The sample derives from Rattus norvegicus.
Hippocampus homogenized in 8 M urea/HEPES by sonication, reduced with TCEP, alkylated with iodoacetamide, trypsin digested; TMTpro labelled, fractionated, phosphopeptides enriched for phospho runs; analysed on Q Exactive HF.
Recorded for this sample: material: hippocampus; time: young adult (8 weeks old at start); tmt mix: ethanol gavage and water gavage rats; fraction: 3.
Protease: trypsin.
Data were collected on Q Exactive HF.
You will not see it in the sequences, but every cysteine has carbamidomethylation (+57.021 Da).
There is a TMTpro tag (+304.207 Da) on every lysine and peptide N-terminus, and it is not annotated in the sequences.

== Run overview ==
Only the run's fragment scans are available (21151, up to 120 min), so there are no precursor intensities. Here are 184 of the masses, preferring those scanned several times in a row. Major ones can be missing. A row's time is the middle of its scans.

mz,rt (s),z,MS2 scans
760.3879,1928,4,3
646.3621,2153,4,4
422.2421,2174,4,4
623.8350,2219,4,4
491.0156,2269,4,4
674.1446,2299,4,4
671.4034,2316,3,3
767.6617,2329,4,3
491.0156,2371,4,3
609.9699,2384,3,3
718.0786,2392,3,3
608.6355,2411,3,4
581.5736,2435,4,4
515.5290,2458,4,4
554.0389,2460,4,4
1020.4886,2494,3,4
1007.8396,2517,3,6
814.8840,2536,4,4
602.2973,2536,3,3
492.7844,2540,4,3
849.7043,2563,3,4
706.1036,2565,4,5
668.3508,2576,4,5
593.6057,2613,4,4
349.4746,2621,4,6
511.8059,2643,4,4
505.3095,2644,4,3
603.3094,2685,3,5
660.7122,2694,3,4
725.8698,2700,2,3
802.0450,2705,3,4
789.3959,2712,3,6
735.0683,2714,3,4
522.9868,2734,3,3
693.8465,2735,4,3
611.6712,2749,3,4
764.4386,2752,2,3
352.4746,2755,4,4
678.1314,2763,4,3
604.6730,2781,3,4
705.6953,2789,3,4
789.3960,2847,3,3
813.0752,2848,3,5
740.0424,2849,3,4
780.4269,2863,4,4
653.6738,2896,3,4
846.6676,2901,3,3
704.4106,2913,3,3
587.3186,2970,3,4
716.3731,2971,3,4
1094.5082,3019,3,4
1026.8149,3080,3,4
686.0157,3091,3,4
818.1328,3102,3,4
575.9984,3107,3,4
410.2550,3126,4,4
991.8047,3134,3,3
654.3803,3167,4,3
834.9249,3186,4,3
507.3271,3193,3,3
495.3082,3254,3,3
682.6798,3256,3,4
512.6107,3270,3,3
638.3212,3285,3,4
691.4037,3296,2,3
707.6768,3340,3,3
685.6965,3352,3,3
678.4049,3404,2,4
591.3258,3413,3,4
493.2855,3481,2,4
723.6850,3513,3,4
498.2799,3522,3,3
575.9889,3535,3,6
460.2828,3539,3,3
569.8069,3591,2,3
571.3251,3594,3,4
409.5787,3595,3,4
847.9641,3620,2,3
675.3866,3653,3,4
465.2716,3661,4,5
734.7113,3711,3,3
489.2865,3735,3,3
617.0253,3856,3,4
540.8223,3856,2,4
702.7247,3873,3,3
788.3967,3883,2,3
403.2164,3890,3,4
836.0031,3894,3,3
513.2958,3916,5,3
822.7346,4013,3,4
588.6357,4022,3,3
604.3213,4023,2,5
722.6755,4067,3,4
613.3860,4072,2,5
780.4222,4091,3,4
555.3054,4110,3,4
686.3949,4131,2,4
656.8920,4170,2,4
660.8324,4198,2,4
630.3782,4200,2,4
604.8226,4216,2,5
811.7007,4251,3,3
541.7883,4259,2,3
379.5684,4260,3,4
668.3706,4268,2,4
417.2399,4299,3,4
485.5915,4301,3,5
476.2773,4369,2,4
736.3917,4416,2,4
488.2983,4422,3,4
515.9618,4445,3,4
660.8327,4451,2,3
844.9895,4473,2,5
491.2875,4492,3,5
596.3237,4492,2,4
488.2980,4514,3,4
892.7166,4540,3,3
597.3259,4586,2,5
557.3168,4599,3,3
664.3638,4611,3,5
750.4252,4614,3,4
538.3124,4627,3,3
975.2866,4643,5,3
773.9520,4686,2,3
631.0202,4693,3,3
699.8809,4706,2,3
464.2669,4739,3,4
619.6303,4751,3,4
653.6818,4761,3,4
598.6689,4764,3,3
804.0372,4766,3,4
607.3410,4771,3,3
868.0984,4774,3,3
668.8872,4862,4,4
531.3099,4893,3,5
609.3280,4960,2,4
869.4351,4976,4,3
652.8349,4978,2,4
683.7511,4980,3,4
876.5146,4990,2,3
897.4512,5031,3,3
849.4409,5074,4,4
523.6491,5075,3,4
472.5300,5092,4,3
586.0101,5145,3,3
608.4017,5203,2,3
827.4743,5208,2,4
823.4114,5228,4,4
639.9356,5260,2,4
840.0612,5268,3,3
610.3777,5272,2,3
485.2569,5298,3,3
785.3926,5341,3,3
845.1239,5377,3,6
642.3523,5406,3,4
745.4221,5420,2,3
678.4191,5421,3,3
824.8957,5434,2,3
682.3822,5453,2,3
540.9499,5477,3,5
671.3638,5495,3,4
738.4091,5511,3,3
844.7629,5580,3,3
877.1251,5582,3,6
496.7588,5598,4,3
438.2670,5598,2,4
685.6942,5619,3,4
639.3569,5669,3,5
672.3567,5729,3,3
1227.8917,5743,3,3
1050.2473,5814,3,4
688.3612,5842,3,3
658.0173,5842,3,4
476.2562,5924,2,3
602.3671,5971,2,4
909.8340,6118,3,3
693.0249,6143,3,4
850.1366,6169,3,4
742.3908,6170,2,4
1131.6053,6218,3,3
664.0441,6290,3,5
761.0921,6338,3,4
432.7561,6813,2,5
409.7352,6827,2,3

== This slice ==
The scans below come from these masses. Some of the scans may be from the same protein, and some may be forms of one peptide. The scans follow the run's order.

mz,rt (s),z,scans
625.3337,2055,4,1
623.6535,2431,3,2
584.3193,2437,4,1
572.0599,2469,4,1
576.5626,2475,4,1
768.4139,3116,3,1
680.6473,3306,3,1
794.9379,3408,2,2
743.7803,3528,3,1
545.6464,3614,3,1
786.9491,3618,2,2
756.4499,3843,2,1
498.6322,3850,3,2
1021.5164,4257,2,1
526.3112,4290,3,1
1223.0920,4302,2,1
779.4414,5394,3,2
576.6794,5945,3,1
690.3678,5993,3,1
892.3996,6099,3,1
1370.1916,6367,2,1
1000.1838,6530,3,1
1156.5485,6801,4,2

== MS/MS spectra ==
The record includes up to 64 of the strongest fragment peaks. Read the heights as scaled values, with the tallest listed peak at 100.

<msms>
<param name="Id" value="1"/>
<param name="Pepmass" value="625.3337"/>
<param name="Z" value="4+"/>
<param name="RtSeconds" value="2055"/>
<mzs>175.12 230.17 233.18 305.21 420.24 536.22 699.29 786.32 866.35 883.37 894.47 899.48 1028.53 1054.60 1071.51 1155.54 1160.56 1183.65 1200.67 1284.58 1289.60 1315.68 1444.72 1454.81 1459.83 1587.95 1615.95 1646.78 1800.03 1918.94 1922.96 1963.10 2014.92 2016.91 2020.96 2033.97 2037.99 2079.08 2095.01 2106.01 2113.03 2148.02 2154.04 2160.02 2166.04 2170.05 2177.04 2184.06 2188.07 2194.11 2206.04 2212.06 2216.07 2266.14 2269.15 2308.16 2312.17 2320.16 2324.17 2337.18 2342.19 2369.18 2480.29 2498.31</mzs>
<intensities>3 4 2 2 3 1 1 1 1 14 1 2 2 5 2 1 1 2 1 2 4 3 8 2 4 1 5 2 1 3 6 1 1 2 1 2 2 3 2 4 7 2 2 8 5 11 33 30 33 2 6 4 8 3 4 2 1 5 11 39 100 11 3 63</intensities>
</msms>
Marked peaks: [(175.12, "y1 +R"), (536.22, "y4 +CNS"), (699.29, "y5 +Y"), (786.32, "y6 +S"), (883.37, "y7 +P"), (1315.68, "y8 +K"), (1444.72, "y9 +E"), (1646.78, "y11 +SD"), (2079.08, "y12 +K"), (420.24, "b1 +D"), (1054.60, "b4 +KSD"), (1183.65, "b5 +E"), (1615.95, "b6 +K"), (1800.03, "b8 +PS"), (1963.10, "b9 +Y"), (866.35, "y7-NH3"), (1587.95, "a6"), (2498.31, "prec"), (305.21, "intact tag")]
Assignment: DKSDEKPSYCNSR
Certainty: 90%

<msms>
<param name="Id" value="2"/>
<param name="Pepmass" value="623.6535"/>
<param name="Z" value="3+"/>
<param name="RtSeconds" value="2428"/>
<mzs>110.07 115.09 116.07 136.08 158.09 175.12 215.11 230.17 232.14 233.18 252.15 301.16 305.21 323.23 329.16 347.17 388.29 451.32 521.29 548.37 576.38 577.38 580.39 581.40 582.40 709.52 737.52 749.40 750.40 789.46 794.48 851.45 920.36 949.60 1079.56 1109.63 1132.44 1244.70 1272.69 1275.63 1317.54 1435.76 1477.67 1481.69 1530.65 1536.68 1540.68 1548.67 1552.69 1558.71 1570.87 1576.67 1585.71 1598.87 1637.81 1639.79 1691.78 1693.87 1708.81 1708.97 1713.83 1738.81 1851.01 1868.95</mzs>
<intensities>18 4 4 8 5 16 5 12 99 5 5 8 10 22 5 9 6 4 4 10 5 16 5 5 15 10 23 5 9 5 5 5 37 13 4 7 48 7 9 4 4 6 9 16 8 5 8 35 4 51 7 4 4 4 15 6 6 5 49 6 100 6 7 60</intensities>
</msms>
Marked peaks: [(175.12, "y1 +R"), (232.14, "y2 +G"), (347.17, "y3 +N[Deamidated]"), (920.36, "y7"), (1132.44, "y9 +PD"), (737.52, "b1 +K"), (949.60, "b3 +PD"), (1109.63, "b4 +C"), (1272.69, "b5 +Y"), (1435.76, "b6 +Y"), (1637.81, "b8 +SN[Deamidated]"), (158.09, "y1-NH3"), (215.11, "y2-NH3"), (329.16, "y3-H2O"), (709.52, "a1"), (1244.70, "a5"), (1868.95, "prec"), (136.08, "Imm-Y"), (305.21, "intact tag")]
Assignment: KPDCYYSN[Deamidated]GR
Certainty: 99%

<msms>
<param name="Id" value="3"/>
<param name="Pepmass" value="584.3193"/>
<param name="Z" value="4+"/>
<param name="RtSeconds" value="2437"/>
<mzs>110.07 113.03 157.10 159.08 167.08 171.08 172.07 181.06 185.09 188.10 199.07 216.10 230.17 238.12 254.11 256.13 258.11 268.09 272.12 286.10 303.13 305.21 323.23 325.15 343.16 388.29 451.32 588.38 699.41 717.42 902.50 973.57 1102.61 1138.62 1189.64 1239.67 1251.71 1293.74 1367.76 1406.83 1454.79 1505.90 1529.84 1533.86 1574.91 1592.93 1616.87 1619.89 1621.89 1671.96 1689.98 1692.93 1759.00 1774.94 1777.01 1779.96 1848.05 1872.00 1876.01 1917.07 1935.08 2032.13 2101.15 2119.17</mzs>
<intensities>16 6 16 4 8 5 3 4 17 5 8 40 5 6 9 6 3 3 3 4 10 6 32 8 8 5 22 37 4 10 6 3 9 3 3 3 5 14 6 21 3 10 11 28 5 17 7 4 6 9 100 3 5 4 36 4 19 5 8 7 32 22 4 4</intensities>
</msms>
Marked peaks: [(451.32, "y1 +K"), (588.38, "y2 +H"), (717.42, "y3 +E"), (902.50, "y5 +NA"), (1102.61, "y7 +LS"), (699.41, "y3-H2O"), (1367.76, "y10-H2O"), (1454.79, "y11-H2O"), (110.07, "Imm-H"), (305.21, "intact tag")]
Assignment: TNSPSASPSVLSNAEHK
Certainty: 90%

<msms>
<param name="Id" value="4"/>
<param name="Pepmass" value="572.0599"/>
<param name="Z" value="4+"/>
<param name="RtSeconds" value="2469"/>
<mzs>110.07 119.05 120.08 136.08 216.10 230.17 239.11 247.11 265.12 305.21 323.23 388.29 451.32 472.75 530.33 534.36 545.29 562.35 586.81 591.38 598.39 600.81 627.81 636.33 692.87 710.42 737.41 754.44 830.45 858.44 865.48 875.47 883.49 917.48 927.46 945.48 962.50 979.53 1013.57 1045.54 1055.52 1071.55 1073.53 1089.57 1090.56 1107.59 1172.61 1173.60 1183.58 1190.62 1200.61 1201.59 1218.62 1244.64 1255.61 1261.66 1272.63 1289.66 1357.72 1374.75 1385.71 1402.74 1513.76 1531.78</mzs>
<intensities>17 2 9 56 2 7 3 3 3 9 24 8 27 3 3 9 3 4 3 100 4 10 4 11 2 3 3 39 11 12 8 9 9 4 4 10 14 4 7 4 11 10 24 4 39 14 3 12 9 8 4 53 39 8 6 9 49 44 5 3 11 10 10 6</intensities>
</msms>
Marked peaks: [(451.32, "y1 +K"), (534.36, "y2 +T[Dehydrated]"), (591.38, "y3 +G"), (754.44, "y4 +Y"), (883.49, "y5 +E"), (875.47, "b5"), (962.50, "b6 +S"), (1090.56, "b7 +Q"), (1218.62, "b8 +Q"), (1289.66, "b9 +A"), (1402.74, "b10 +L"), (1531.78, "b11 +E"), (737.41, "y4-NH3"), (865.48, "y5-H2O"), (858.44, "b5-NH3"), (945.48, "b6-NH3"), (472.75, "b6-H2O++"), (1073.53, "b7-NH3"), (1200.61, "b8-H2O"), (1201.59, "b8-NH3"), (600.81, "b8-H2O++"), (1272.63, "b9-NH3"), (636.33, "b9-H2O++"), (1385.71, "b10-NH3"), (692.87, "b10-H2O++"), (1513.76, "b11-H2O"), (1190.62, "a8"), (1261.66, "a9"), (1374.75, "a10"), (216.10, "int. SQ"), (110.07, "Imm-H"), (120.08, "Imm-F"), (136.08, "Imm-Y"), (305.21, "intact tag")]
Assignment: QGTFHSQQALEYGT[Dehydrated]K
Certainty: 90%

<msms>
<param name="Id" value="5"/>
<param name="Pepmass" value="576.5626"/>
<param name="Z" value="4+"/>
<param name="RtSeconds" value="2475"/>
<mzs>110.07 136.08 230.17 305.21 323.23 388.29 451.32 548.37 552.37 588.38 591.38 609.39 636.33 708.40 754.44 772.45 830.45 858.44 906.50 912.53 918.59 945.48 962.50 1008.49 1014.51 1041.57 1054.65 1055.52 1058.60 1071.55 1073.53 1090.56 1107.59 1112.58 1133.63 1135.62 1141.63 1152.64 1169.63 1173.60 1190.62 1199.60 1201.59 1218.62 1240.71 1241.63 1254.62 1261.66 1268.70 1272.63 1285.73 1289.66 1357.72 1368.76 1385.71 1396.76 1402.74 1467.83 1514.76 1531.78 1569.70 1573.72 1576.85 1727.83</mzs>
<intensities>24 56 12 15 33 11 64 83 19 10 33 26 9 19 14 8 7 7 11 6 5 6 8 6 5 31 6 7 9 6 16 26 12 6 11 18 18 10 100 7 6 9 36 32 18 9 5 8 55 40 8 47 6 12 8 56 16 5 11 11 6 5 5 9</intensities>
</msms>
Compared with scan 4, the neutral mass is about 18.01 Da heavier. Shared peaks include that scan's b6, b7, b8, b9, b10, b11 and y1. Moved by the same mass: that scan's y2 to 552.37, y3 to 609.39, y4 to 772.45.
Marked peaks: [(451.32, "y1 +K"), (552.37, "y2 +T"), (609.39, "y3 +G"), (772.45, "y4 +Y"), (962.50, "b6"), (1090.56, "b7 +Q"), (1218.62, "b8 +Q"), (1289.66, "b9 +A"), (1402.74, "b10 +L"), (1531.78, "b11 +E"), (591.38, "y3-H2O"), (754.44, "y4-H2O"), (858.44, "b5-NH3"), (945.48, "b6-NH3"), (1073.53, "b7-NH3"), (1201.59, "b8-NH3"), (1272.63, "b9-NH3"), (636.33, "b9-H2O++"), (1385.71, "b10-NH3"), (1514.76, "b11-NH3"), (1190.62, "a8"), (1261.66, "a9"), (110.07, "Imm-H"), (136.08, "Imm-Y"), (305.21, "intact tag")]
Assignment: QGTFHSQQALEYGTK
Certainty: 99%

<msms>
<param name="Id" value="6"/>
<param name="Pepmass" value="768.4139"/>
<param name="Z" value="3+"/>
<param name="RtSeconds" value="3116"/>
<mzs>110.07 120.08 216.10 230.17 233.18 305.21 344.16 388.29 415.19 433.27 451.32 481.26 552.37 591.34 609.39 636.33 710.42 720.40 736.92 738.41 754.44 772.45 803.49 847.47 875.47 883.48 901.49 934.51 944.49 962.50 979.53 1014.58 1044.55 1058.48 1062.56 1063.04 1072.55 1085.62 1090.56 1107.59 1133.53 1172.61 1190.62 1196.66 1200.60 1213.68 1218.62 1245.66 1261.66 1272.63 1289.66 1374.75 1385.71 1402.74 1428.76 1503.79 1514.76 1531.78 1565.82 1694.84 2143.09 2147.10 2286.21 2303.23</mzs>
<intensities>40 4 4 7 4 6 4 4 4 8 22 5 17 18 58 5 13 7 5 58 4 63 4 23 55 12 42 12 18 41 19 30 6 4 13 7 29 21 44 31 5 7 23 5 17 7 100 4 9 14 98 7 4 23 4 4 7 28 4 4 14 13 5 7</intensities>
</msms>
Same neutral mass as scan 5, in a different charge state, but 11 min later. Shared peaks include scan 5's b8, b9, b10, b11, y1, y2, y3 and y4.
Marked peaks: [(451.32, "y1 +K"), (552.37, "y2 +T"), (609.39, "y3 +G"), (772.45, "y4 +Y"), (901.49, "y5 +E"), (1014.58, "y6 +L"), (1085.62, "y7 +A"), (1213.68, "y8 +Q"), (1428.76, "y10 +SQ"), (1565.82, "y11 +H"), (433.27, "b1 +Q"), (591.34, "b3 +GT"), (738.41, "b4 +F"), (875.47, "b5 +H"), (962.50, "b6 +S"), (1090.56, "b7 +Q"), (1218.62, "b8 +Q"), (1289.66, "b9 +A"), (1402.74, "b10 +L"), (1531.78, "b11 +E"), (1694.84, "b12 +Y"), (754.44, "y4-H2O"), (883.48, "y5-H2O"), (1196.66, "y8-NH3"), (720.40, "b4-H2O"), (944.49, "b6-H2O"), (1072.55, "b7-H2O"), (1200.60, "b8-H2O"), (1272.63, "b9-NH3"), (636.33, "b9-H2O++"), (1385.71, "b10-NH3"), (1514.76, "b11-NH3"), (710.42, "a4"), (847.47, "a5"), (934.51, "a6"), (1062.56, "a7"), (1190.62, "a8"), (1261.66, "a9"), (1374.75, "a10"), (1503.79, "a11"), (2303.23, "prec"), (216.10, "int. SQ"), (344.16, "int. SQQ"), (415.19, "int. SQQA"), (110.07, "Imm-H"), (120.08, "Imm-F"), (305.21, "intact tag")]
Assignment: QGTFHSQQALEYGTK
Certainty: 99%

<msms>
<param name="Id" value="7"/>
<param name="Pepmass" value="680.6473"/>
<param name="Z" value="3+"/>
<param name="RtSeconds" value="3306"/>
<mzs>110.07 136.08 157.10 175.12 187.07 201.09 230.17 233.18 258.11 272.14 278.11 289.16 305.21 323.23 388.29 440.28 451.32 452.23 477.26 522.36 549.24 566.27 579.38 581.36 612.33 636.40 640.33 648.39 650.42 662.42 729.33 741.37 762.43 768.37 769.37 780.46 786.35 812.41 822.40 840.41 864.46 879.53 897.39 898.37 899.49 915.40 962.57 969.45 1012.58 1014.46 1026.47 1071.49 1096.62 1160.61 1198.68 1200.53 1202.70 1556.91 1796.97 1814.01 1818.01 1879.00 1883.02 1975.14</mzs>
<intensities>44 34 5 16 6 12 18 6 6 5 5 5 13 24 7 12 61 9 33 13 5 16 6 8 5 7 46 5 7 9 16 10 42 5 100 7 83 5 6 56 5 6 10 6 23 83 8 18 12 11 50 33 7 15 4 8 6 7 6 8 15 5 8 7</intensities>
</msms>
Marked peaks: [(175.12, "y1 +R"), (289.16, "y2 +N"), (452.23, "y3 +Y"), (566.27, "y4 +N"), (729.33, "y5 +Y"), (786.35, "y6 +G"), (915.40, "y7 +E"), (1014.46, "y8 +V"), (1071.49, "y9 +G"), (1200.53, "y10 +E"), (477.26, "b2 +GD"), (640.33, "b3 +Y"), (769.37, "b4 +E"), (840.41, "b5 +A"), (969.45, "b6 +E"), (1026.47, "b7 +G"), (272.14, "y2-NH3"), (549.24, "y4-NH3"), (897.39, "y7-H2O"), (898.37, "y7-NH3"), (822.40, "b5-H2O"), (612.33, "a3"), (741.37, "a4"), (812.41, "a5"), (157.10, "int. GV"), (187.07, "int. EG"), (201.09, "int. EA"), (258.11, "int. AEG"), (278.11, "int. YN"), (136.08, "Imm-Y"), (305.21, "intact tag")]
Assignment: GDYEAEGVEGYNYNR
Certainty: 99%
Further peaks fit a co-eluting peptide: ETLNHLM[Oxidation]VEQAK/3 at m/z 679.71, with y1 451.32, y2 522.36, b3 648.39, y3 650.42, b4 762.43, b5 899.49, b6 1012.58

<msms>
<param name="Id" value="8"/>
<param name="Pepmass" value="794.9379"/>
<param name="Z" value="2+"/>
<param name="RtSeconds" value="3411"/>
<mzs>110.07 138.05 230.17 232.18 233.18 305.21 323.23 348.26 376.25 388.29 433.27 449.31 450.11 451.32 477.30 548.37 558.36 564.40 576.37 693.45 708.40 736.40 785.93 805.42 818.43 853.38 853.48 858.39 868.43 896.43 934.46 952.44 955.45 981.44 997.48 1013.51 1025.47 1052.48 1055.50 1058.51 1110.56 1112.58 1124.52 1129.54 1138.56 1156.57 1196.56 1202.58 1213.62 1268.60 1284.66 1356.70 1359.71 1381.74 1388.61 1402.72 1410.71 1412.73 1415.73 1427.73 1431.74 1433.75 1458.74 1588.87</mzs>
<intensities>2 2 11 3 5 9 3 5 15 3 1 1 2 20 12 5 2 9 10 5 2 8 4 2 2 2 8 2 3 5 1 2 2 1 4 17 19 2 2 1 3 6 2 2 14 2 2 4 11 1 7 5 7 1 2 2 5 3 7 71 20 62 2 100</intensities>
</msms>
Marked peaks: [(451.32, "y1 +K"), (564.40, "y2 +L"), (693.45, "y3 +E"), (853.48, "y4 +C"), (1013.51, "y5 +C"), (1112.58, "y6 +V"), (1213.62, "y7 +T"), (376.25, "b1 +A"), (477.30, "b2 +T"), (576.37, "b3 +V"), (736.40, "b4 +C"), (896.43, "b5 +C"), (1025.47, "b6 +E"), (1138.56, "b7 +L"), (558.36, "b3-H2O"), (348.26, "a1"), (449.31, "a2"), (548.37, "a3"), (708.40, "a4"), (868.43, "a5"), (997.48, "a6"), (1110.56, "a7"), (785.93, "prec-H2O++"), (1588.87, "prec"), (450.11, "int. CCE"), (305.21, "intact tag")]
Assignment: ATVCCELK
Certainty: 99%

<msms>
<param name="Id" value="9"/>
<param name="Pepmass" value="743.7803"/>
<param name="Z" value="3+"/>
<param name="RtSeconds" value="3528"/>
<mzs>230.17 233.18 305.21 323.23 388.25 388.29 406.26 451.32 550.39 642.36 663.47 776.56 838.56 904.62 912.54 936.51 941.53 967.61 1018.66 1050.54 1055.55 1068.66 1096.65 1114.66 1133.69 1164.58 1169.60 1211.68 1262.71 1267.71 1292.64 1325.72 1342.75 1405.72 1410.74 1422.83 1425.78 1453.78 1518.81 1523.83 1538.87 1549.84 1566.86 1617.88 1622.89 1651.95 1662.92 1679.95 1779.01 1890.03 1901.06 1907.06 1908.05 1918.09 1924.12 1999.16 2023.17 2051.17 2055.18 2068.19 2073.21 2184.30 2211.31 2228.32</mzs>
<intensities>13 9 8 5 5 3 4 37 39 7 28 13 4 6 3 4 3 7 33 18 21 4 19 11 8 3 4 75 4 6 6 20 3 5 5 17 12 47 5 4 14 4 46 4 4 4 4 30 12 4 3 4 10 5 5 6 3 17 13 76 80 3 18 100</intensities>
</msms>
Marked peaks: [(451.32, "y1 +K"), (550.39, "y2 +V"), (663.47, "y3 +I"), (776.56, "y4 +L"), (904.62, "y5 +Q"), (1018.66, "y6 +N"), (1133.69, "y7 +D"), (912.54, "y10++ +KEE"), (406.26, "b1 +T"), (838.56, "b2 +K"), (967.61, "b3 +E"), (1096.65, "b4 +E"), (1211.68, "b5 +D"), (1325.72, "b6 +N"), (1453.78, "b7 +Q"), (1566.86, "b8 +L"), (1679.95, "b9 +I"), (1779.01, "b10 +V"), (1549.84, "b8-NH3"), (1662.92, "b9-NH3"), (1068.66, "a4"), (1425.78, "a7"), (1538.87, "a8"), (1651.95, "a9"), (305.21, "intact tag")]
Assignment: TKEEDNQLIVK
Certainty: 99%

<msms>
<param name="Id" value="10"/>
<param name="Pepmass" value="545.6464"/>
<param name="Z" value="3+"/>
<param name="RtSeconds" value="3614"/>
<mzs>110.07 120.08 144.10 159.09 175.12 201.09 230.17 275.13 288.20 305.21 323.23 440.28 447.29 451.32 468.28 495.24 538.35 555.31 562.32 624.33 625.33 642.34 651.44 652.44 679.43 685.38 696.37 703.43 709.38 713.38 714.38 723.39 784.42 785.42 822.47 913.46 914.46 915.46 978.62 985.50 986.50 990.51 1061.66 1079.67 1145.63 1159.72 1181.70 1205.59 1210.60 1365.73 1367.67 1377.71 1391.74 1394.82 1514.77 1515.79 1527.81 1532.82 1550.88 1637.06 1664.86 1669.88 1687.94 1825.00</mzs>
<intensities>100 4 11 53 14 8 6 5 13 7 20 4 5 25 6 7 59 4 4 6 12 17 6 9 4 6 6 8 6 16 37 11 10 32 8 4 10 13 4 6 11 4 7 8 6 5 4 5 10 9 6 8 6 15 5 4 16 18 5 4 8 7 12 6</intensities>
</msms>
Marked peaks: [(451.32, "y1 +K"), (538.35, "y2 +S"), (651.44, "y3 +I"), (468.28, "b1 +Y"), (555.31, "b2 +S"), (642.34, "b3 +S"), (713.38, "b4 +A"), (784.42, "b5 +A"), (913.46, "b6 +E"), (624.33, "b3-H2O"), (440.28, "a1"), (685.38, "a4"), (305.21, "intact tag")]
Assignment: YSSAAEAISK
Certainty: 99%

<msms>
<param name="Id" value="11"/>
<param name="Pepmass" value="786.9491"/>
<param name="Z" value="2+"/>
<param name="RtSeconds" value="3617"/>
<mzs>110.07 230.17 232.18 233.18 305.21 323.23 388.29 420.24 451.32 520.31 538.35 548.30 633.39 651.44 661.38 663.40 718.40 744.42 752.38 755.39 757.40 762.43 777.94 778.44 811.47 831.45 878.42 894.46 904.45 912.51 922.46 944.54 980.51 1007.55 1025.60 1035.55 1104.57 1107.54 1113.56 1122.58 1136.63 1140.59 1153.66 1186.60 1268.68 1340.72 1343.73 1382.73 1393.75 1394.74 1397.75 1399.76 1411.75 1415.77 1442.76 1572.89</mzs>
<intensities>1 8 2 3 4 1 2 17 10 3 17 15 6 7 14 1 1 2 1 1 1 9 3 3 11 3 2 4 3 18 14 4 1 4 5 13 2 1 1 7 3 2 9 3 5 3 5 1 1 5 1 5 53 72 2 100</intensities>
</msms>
Marked peaks: [(451.32, "y1 +K"), (538.35, "y2 +S"), (651.44, "y3 +I"), (811.47, "y4 +C"), (912.51, "y5 +T"), (1025.60, "y6 +I"), (1153.66, "y7 +Q"), (420.24, "b1 +D"), (548.30, "b2 +Q"), (661.38, "b3 +I"), (762.43, "b4 +T"), (922.46, "b5 +C"), (1035.55, "b6 +I"), (1122.58, "b7 +S"), (1136.63, "y7-NH3"), (744.42, "b4-H2O"), (904.45, "b5-H2O"), (1104.57, "b7-H2O"), (520.31, "a2"), (633.39, "a3"), (894.46, "a5"), (1007.55, "a6"), (777.94, "prec-H2O++"), (778.44, "prec-NH3++"), (1572.89, "prec"), (305.21, "intact tag")]
Assignment: DQITCISK
Certainty: 99%

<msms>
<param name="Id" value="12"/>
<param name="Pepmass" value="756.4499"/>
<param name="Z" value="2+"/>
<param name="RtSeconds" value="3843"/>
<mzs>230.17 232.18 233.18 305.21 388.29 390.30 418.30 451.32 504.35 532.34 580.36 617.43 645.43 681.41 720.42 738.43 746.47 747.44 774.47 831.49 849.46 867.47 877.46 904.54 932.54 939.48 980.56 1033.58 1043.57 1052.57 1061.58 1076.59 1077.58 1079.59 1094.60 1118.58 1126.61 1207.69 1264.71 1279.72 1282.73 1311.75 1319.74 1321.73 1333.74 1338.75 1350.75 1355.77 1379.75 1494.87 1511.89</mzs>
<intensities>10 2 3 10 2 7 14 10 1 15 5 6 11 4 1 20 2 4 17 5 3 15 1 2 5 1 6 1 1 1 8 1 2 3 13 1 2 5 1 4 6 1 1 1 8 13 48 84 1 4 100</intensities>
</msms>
Marked peaks: [(451.32, "y1 +K"), (580.36, "y2 +E"), (681.41, "y3 +T"), (738.43, "y4 +G"), (867.47, "y5 +E"), (980.56, "y6 +I"), (1094.60, "y7 +N"), (418.30, "b1 +L"), (532.34, "b2 +N"), (645.43, "b3 +I"), (774.47, "b4 +E"), (831.49, "b5 +G"), (932.54, "b6 +T"), (1061.58, "b7 +E"), (720.42, "y4-H2O"), (849.46, "y5-H2O"), (1076.59, "y7-H2O"), (1077.58, "y7-NH3"), (1043.57, "b7-H2O"), (390.30, "a1"), (504.35, "a2"), (617.43, "a3"), (746.47, "a4"), (904.54, "a6"), (1033.58, "a7"), (747.44, "prec-H2O++"), (1511.89, "prec"), (305.21, "intact tag")]
Assignment: LNIEGTEK
Certainty: 99%

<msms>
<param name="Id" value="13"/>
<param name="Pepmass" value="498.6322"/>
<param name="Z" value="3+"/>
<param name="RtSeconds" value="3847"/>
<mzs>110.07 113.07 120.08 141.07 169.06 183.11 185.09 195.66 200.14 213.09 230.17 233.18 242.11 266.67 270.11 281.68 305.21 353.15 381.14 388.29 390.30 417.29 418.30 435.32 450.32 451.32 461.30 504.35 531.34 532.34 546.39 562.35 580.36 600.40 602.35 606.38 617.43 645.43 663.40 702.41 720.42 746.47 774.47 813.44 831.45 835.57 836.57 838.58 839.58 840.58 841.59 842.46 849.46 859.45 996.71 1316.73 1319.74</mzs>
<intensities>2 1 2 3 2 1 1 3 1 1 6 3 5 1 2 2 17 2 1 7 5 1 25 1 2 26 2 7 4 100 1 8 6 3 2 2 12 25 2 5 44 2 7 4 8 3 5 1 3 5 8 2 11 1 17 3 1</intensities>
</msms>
Against scan 12, this peptide measures about 18.01 Da lighter. Recurring here: scan 12's b1, b2, b3, b4, y1 and y2. Moved by the same mass: scan 12's y3 to 663.40, y4 to 720.42, y5 to 849.46.
Marked peaks: [(451.32, "y1 +K"), (580.36, "y2 +E"), (663.40, "y3 +T[Dehydrated]"), (720.42, "y4 +G"), (849.46, "y5 +E"), (418.30, "b1 +L"), (532.34, "b2 +N"), (645.43, "b3 +I"), (774.47, "b4 +E"), (562.35, "y2-H2O"), (281.68, "y2-H2O++"), (702.41, "y4-H2O"), (831.45, "y5-H2O"), (390.30, "a1"), (504.35, "a2"), (617.43, "a3"), (746.47, "a4"), (113.07, "int. GT[Dehydrated]-CO"), (141.07, "int. GT[Dehydrated]"), (185.09, "int. T[Dehydrated]E-CO"), (213.09, "int. T[Dehydrated]E"), (270.11, "int. EGT[Dehydrated]"), (305.21, "intact tag")]
Assignment: LNIEGT[Dehydrated]EK
Certainty: 85%
Other contenders: LNIEGTE[Dehydrated]K (prob. 5%)
Too few site-determining ions to place the modification firmly.

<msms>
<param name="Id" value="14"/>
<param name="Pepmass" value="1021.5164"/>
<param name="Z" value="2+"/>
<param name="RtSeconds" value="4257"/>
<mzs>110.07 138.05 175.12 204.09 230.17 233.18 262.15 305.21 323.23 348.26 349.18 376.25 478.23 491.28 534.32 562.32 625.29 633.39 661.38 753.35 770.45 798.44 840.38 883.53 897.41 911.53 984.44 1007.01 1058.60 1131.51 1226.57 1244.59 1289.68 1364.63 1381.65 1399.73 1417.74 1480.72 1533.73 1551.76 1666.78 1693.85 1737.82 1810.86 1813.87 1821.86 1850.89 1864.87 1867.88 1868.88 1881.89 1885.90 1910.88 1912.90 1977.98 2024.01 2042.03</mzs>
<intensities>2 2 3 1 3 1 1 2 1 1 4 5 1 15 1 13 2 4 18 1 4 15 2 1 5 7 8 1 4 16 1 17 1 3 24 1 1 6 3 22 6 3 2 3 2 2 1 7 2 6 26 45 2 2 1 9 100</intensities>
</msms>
Marked peaks: [(175.12, "y1 +R"), (262.15, "y2 +S"), (349.18, "y3 +S"), (478.23, "y4 +E"), (625.29, "y5 +F"), (753.35, "y6 +Q"), (840.38, "y7 +S"), (897.41, "y8 +G"), (984.44, "y9 +S"), (1131.51, "y10 +F"), (1244.59, "y11 +L"), (1381.65, "y12 +H"), (1480.72, "y13 +V"), (1551.76, "y14 +A"), (1666.78, "y15 +D"), (376.25, "b1 +A"), (491.28, "b2 +D"), (562.32, "b3 +A"), (661.38, "b4 +V"), (798.44, "b5 +H"), (911.53, "b6 +L"), (1058.60, "b7 +F"), (1289.68, "b10 +SGS"), (1417.74, "b11 +Q"), (1693.85, "b13 +FE"), (1226.57, "y11-H2O"), (1364.63, "y12-NH3"), (1399.73, "b11-H2O"), (1850.89, "b15-NH3"), (348.26, "a1"), (534.32, "a3"), (633.39, "a4"), (770.45, "a5"), (883.53, "a6"), (2042.03, "prec"), (110.07, "Imm-H"), (305.21, "intact tag")]
Assignment: ADAVHLFSGSQFESSR
Certainty: 99%

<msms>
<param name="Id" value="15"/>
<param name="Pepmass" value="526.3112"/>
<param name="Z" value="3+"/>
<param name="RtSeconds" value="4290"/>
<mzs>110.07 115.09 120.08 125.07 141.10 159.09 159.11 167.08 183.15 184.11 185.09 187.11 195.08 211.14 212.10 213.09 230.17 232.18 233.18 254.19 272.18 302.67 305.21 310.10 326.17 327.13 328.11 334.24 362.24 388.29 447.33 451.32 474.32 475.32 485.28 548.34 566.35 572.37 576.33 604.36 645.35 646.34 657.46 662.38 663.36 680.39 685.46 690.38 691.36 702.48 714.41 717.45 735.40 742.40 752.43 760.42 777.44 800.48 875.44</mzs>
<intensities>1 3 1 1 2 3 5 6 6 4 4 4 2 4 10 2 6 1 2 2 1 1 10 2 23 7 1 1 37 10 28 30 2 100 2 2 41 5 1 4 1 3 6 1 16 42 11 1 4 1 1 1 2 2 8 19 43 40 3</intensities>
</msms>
Marked peaks: [(451.32, "y1 +K"), (566.35, "y2 +D"), (680.39, "y3 +N"), (777.44, "y4 +P"), (362.24, "b1 +G"), (475.32, "b2 +I"), (572.37, "b3 +P"), (685.46, "b4 +L"), (800.48, "b5 +D"), (548.34, "y2-H2O"), (662.38, "y3-H2O"), (663.36, "y3-NH3"), (760.42, "y4-NH3"), (875.44, "y5-NH3"), (334.24, "a1"), (447.33, "a2"), (657.46, "a4"), (183.15, "int. IP-CO"), (184.11, "int. PN-CO"), (185.09, "int. DP-CO"), (211.14, "int. IP"), (212.10, "int. PN"), (213.09, "int. DP"), (326.17, "int. PLD"), (327.13, "int. DPN"), (305.21, "intact tag")]
Assignment: GIPLDPNDK
Certainty: 99%

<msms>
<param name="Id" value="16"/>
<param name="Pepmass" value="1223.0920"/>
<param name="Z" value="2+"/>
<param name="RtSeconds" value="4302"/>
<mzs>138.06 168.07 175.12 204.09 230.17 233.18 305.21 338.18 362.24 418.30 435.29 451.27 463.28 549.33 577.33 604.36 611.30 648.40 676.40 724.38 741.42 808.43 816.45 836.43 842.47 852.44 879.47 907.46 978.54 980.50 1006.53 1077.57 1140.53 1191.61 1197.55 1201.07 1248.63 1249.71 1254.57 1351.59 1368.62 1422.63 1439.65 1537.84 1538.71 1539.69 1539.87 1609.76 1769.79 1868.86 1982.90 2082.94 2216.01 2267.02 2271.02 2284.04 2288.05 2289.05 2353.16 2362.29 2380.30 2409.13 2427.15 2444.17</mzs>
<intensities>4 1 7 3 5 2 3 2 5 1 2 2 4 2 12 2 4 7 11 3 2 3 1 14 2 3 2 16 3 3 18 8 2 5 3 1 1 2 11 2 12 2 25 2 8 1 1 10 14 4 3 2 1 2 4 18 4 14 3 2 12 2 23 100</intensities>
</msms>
Marked peaks: [(175.12, "y1 +R"), (338.18, "y2 +Y"), (451.27, "y3 +L"), (611.30, "y4 +C"), (724.38, "y5 +L"), (852.44, "y6 +Q"), (980.50, "y7 +Q"), (1140.53, "y8 +C"), (1197.55, "y9 +G"), (1254.57, "y10 +G"), (1368.62, "y11 +N"), (1439.65, "y12 +A"), (1538.71, "y13 +V"), (1609.76, "y14 +A"), (1769.79, "y15 +C"), (1868.86, "y16 +V"), (1982.90, "y17 +N"), (362.24, "b1 +G"), (463.28, "b2 +T"), (577.33, "b3 +N"), (676.40, "b4 +V"), (836.43, "b5 +C"), (907.46, "b6 +A"), (1006.53, "b7 +V"), (1077.57, "b8 +A"), (1191.61, "b9 +N"), (1248.63, "b10 +G"), (1351.59, "y11-NH3"), (1422.63, "y12-NH3"), (435.29, "a2"), (549.33, "a3"), (648.40, "a4"), (808.43, "a5"), (879.47, "a6"), (978.54, "a7"), (305.21, "intact tag")]
Assignment: GTNVCAVANGGCQQLCLYR
Certainty: 99%

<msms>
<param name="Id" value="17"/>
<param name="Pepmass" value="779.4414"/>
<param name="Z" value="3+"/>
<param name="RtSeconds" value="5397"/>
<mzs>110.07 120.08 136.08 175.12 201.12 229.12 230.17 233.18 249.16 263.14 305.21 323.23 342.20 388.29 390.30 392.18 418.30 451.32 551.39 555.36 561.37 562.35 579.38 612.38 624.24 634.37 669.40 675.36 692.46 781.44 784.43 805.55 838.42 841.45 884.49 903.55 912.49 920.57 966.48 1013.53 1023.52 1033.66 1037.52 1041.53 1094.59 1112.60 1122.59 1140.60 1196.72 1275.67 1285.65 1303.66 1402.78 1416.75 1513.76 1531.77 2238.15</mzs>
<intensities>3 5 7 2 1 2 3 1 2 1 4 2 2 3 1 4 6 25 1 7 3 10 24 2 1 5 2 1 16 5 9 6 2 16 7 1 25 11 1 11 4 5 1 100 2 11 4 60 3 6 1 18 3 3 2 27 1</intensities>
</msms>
Marked peaks: [(451.32, "y1 +K"), (579.38, "y2 +Q"), (692.46, "y3 +L"), (805.55, "y4 +L"), (920.57, "y5 +D"), (1033.66, "y6 +I"), (1196.72, "y7 +Y"), (418.30, "b1 +I"), (555.36, "b2 +H"), (612.38, "b3 +G"), (669.40, "b4 +G"), (784.43, "b5 +D"), (841.45, "b6 +G"), (912.49, "b7 +A"), (1041.53, "b8 +E"), (1140.60, "b9 +V"), (1303.66, "b10 +Y"), (1416.75, "b11 +I"), (1531.77, "b12 +D"), (561.37, "y2-H2O"), (562.35, "y2-NH3"), (903.55, "y5-NH3"), (1023.52, "b8-H2O"), (1122.59, "b9-H2O"), (1285.65, "b10-H2O"), (1513.76, "b12-H2O"), (390.30, "a1"), (884.49, "a7"), (1013.53, "a8"), (1112.60, "a9"), (1275.67, "a10"), (201.12, "int. EV-CO"), (229.12, "int. EV"), (263.14, "int. VY"), (342.20, "int. IDL"), (392.18, "int. EVY"), (110.07, "Imm-H"), (136.08, "Imm-Y"), (305.21, "intact tag")]
Assignment: IHGGDGAEVYIDLLQK
Certainty: 99%

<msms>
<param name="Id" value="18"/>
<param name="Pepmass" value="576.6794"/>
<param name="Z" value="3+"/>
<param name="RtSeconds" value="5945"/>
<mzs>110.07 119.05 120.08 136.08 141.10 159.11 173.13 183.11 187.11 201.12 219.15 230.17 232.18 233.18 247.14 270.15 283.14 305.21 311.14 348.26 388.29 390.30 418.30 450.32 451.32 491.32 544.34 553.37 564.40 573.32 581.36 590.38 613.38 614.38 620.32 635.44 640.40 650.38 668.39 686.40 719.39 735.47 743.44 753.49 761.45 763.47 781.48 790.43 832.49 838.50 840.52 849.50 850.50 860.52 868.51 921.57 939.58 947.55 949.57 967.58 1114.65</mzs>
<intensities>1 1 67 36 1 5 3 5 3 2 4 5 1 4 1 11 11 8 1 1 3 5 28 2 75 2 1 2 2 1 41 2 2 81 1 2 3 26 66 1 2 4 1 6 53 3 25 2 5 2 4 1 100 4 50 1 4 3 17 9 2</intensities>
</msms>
Marked peaks: [(451.32, "y1 +K"), (614.38, "y2 +Y"), (761.45, "y3 +F"), (860.52, "y4 +V"), (947.55, "y5 +S"), (418.30, "b1 +L"), (581.36, "b2 +Y"), (668.39, "b3 +S"), (781.48, "b4 +L"), (868.51, "b5 +S"), (967.58, "b6 +V"), (1114.65, "b7 +F"), (743.44, "y3-H2O"), (650.38, "b3-H2O"), (763.47, "b4-H2O"), (850.50, "b5-H2O"), (949.57, "b6-H2O"), (390.30, "a1"), (553.37, "a2"), (640.40, "a3"), (753.49, "a4"), (840.52, "a5"), (939.58, "a6"), (159.11, "int. SV-CO"), (173.13, "int. SL-CO"), (183.11, "int. SL-H2O"), (187.11, "int. SV"), (201.12, "int. SL"), (219.15, "int. VF-CO"), (247.14, "int. VF"), (283.14, "int. FY-CO"), (311.14, "int. FY"), (120.08, "Imm-F"), (136.08, "Imm-Y"), (305.21, "intact tag")]
Assignment: LYSLSVFYK
Certainty: 99%

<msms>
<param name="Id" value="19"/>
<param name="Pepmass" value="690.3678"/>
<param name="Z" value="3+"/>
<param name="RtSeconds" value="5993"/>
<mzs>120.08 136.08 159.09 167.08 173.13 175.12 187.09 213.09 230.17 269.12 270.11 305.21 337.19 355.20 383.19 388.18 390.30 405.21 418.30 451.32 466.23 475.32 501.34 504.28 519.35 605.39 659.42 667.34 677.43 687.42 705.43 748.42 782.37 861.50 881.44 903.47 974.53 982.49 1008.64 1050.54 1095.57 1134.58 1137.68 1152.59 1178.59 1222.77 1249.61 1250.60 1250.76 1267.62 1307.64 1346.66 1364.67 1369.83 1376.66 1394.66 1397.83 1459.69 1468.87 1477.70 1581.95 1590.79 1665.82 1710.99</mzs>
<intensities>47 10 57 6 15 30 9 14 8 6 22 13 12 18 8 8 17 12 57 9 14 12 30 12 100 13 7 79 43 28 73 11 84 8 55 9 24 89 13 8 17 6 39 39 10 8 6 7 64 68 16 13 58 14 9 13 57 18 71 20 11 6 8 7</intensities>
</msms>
Marked peaks: [(175.12, "y1 +R"), (405.21, "y3 +TE"), (504.28, "y4 +V"), (667.34, "y5 +Y"), (782.37, "y6 +D"), (881.44, "y7 +V"), (982.49, "y8 +T"), (1095.57, "y9 +L"), (1152.59, "y10 +G"), (1267.62, "y11 +N[Deamidated]"), (1364.67, "y12 +P"), (418.30, "b1 +I"), (519.35, "b2 +T"), (705.43, "b3 +W"), (974.53, "b6 +PN[Deamidated]G"), (388.18, "y3-NH3"), (1134.58, "y10-H2O"), (1249.61, "y11-H2O"), (1250.60, "y11-NH3"), (1346.66, "y12-H2O"), (501.34, "b2-H2O"), (687.42, "b3-H2O"), (390.30, "a1"), (677.43, "a3"), (213.09, "int. PN[Deamidated]"), (270.11, "int. PN[Deamidated]G"), (383.19, "int. PN[Deamidated]GL"), (136.08, "Imm-Y"), (159.09, "Imm-W"), (305.21, "intact tag")]
Assignment: ITWPN[Deamidated]GLTVDYVTER
Certainty: 99%

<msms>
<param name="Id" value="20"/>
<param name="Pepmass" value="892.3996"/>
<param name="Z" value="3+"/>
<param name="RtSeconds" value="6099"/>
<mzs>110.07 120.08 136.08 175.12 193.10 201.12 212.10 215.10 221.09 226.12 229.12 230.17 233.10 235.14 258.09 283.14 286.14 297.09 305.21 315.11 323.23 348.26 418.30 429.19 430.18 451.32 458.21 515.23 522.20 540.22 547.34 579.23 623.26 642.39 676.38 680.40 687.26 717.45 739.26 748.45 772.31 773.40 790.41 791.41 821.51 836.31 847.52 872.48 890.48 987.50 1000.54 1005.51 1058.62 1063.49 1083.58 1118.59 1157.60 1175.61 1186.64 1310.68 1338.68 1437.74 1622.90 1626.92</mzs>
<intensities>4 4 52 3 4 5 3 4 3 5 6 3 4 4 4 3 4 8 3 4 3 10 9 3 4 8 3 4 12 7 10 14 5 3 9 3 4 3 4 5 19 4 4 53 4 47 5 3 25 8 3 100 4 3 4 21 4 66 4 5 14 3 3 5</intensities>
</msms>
Marked peaks: [(297.09, "y2 +M[Oxidation]M"), (522.20, "y4 +PQ"), (579.23, "y5 +G"), (739.26, "y6 +C"), (836.31, "y7 +P"), (418.30, "b1 +L"), (547.34, "b2 +E"), (676.38, "b3 +E"), (791.41, "b4 +D"), (890.48, "b5 +V"), (1005.51, "b6 +D"), (1118.59, "b7 +L"), (1175.61, "b8 +G"), (1338.68, "b9 +Y"), (1437.74, "b10 +V"), (233.10, "y2-CH4SO"), (458.21, "y4-CH4SO"), (515.23, "y5-CH4SO"), (772.31, "y7-CH4SO"), (773.40, "b4-H2O"), (872.48, "b5-H2O"), (987.50, "b6-H2O"), (1157.60, "b8-H2O"), (1310.68, "a9"), (193.10, "int. GY-CO"), (201.12, "int. DL-CO"), (215.10, "int. DV"), (221.09, "int. GY"), (226.12, "int. PQ"), (229.12, "int. DL"), (258.09, "int. PC"), (283.14, "int. GPQ"), (286.14, "int. DLG"), (315.11, "int. PCG"), (430.18, "int. GPQM[Oxidation]"), (540.22, "int. PCGPQ"), (687.26, "int. PCGPQM[Oxidation]"), (136.08, "Imm-Y"), (305.21, "intact tag")]
Assignment: LEEDVDLGYVEDGTPCGPQM[Oxidation]M
Certainty: 65%
Other contenders: LEEDVDLGYVEDGTPCGPQMM[Oxidation] (prob. 35%)
Too few site-determining ions to place the modification firmly.

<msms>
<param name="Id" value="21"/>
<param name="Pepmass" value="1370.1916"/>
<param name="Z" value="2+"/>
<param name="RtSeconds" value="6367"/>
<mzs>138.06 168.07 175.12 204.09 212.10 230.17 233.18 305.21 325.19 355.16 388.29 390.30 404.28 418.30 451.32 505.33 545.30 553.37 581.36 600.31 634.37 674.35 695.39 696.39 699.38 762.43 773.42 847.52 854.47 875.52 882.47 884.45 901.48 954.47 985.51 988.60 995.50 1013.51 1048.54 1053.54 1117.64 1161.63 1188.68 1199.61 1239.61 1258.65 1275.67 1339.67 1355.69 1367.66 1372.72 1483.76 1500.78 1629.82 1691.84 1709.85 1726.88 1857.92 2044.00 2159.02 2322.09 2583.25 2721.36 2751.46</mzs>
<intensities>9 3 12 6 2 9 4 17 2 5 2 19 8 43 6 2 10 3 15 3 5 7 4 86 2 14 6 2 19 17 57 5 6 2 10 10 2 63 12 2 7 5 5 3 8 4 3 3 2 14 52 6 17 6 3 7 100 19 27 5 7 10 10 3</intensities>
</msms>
Marked peaks: [(175.12, "y1 +R"), (545.30, "y4 +QLE"), (674.35, "y5 +E"), (773.42, "y6 +V"), (901.48, "y7 +Q"), (1048.54, "y8 +F"), (1161.63, "y9 +I"), (1275.67, "y10 +N"), (1372.72, "y11 +P"), (1500.78, "y12 +Q"), (1629.82, "y13 +E"), (1726.88, "y14 +P"), (1857.92, "y15 +M"), (2044.00, "y16 +W"), (2159.02, "y17 +D"), (2322.09, "y18 +Y"), (418.30, "b1 +I"), (581.36, "b2 +Y"), (696.39, "b3 +D"), (882.47, "b4 +W"), (1013.51, "b5 +M"), (1239.61, "b7 +PE"), (1367.66, "b8 +Q"), (1691.84, "b11 +PNI"), (884.45, "y7-NH3"), (1258.65, "y10-NH3"), (1355.69, "y11-NH3"), (1483.76, "y12-NH3"), (1709.85, "y14-NH3"), (995.50, "b5-H2O"), (390.30, "a1"), (553.37, "a2"), (854.47, "a4"), (985.51, "a5"), (1339.67, "a8"), (212.10, "int. PN"), (325.19, "int. PNI"), (355.16, "int. PEQ"), (600.31, "int. PNIFQ"), (699.38, "int. PNIFQV"), (305.21, "intact tag")]
Assignment: IYDWMPEQPNIFQVEQLER
Certainty: 99%

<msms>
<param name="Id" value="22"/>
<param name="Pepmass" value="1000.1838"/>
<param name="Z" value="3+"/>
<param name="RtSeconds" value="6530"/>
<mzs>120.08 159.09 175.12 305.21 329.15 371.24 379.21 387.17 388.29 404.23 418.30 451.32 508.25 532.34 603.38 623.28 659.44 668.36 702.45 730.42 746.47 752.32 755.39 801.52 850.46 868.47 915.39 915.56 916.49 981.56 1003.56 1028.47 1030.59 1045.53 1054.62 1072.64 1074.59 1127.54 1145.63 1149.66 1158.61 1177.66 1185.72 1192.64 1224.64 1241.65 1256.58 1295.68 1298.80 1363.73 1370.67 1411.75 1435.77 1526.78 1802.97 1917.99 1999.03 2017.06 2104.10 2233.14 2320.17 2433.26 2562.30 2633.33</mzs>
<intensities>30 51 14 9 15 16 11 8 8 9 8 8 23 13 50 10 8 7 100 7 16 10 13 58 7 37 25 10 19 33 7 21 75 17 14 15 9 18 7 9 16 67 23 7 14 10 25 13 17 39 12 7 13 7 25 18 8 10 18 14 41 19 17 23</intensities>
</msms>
Marked peaks: [(175.12, "y1 +R"), (404.23, "y4 +SAA"), (730.42, "y7 +NIV"), (916.49, "y9 +GE"), (1045.53, "y10 +E"), (1158.61, "y11 +L"), (668.36, "b3 +TFD"), (755.39, "b4 +S"), (868.47, "b5 +L"), (981.56, "b6 +I"), (1224.64, "b8 +QD"), (1295.68, "b9 +A"), (1241.65, "y12-CH4SO"), (1411.75, "y14-CH4SO"), (1526.78, "y15-CH4SO"), (850.46, "b5-H2O"), (120.08, "Imm-F"), (305.21, "intact tag")]
Assignment: TFDSLIQDALDGLM[Oxidation]LEGENIVSAAR
Certainty: 99%

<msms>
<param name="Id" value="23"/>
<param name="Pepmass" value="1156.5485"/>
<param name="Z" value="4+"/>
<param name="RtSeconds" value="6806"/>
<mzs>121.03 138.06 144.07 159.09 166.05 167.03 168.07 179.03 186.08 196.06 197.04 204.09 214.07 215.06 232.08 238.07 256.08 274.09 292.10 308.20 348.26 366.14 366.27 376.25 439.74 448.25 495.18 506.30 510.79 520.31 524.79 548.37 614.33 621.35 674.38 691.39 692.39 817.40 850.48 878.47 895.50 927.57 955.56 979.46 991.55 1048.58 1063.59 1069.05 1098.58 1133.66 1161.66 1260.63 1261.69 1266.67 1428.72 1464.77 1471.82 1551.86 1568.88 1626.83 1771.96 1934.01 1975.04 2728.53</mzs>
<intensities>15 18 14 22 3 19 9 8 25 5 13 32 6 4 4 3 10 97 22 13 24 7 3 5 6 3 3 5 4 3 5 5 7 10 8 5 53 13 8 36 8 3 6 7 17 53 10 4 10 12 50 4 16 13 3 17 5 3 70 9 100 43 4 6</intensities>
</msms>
Marked peaks: no assignments
Assignment: not identified

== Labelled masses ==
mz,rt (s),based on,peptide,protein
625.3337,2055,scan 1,DKSDEKPSYCNSR,Lrp1
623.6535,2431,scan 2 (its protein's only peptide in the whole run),KPDCYYSN[Deamidated]GR,Cpm (rests on one peptide)
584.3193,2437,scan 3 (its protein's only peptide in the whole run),TNSPSASPSVLSNAEHK,Atxn2 (rests on one peptide)
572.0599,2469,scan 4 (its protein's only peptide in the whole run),QGTFHSQQALEYGT[Dehydrated]K,Suclg1 (rests on one peptide)
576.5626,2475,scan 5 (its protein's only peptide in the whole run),QGTFHSQQALEYGTK,Suclg1 (rests on one peptide)
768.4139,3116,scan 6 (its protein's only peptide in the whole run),QGTFHSQQALEYGTK,Suclg1 (rests on one peptide)
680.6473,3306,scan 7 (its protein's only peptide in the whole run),GDYEAEGVEGYNYNR,Ace2 (rests on one peptide)
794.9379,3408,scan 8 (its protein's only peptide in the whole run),ATVCCELK,Elp6 (rests on one peptide)
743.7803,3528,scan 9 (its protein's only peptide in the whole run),TKEEDNQLIVK,Cd82 (rests on one peptide)
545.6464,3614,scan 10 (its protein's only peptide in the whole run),YSSAAEAISK,Ca1 (rests on one peptide)
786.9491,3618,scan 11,DQITCISK,Lrp1
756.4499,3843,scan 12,LNIEGTEK,Adam22
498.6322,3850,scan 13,LNIEGT[Dehydrated]EK (site uncertain),Adam22
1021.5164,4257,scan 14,ADAVHLFSGSQFESSR,Adam22
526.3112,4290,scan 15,GIPLDPNDK,Lrp1
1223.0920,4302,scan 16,GTNVCAVANGGCQQLCLYR,Lrp1
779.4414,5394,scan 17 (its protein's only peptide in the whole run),IHGGDGAEVYIDLLQK,Tubgcp2 (rests on one peptide)
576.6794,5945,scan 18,LYSLSVFYK,Ykt6
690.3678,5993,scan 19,ITWPN[Deamidated]GLTVDYVTER,Lrp1
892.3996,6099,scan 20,LEEDVDLGYVEDGTPCGPQM[Oxidation]M (site uncertain),Adam22
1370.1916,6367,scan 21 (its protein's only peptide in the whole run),IYDWMPEQPNIFQVEQLER,Gpcpd1 (rests on one peptide)
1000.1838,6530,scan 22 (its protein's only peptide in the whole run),TFDSLIQDALDGLM[Oxidation]LEGENIVSAAR,Exoc7 (rests on one peptide)
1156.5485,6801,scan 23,unlabelled,-

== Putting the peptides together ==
- Scans 1, 11, 15, 16 and 19: 5 peptides of Prolow-density lipoprotein receptor-related protein 1 (Lrp1, G3V928). These scans cover residues 37-44, 1904-1912, 2156-2174, 2553-2565 and 3189-3203 of its 4545 residues.
- Scans 12, 13, 14 and 20: 3 peptides of ADAM metallopeptidase domain 22 (Adam22, A0A8I5Y6E8). These scans cover residues 321-336, 570-577 and 639-659 of its 967 residues.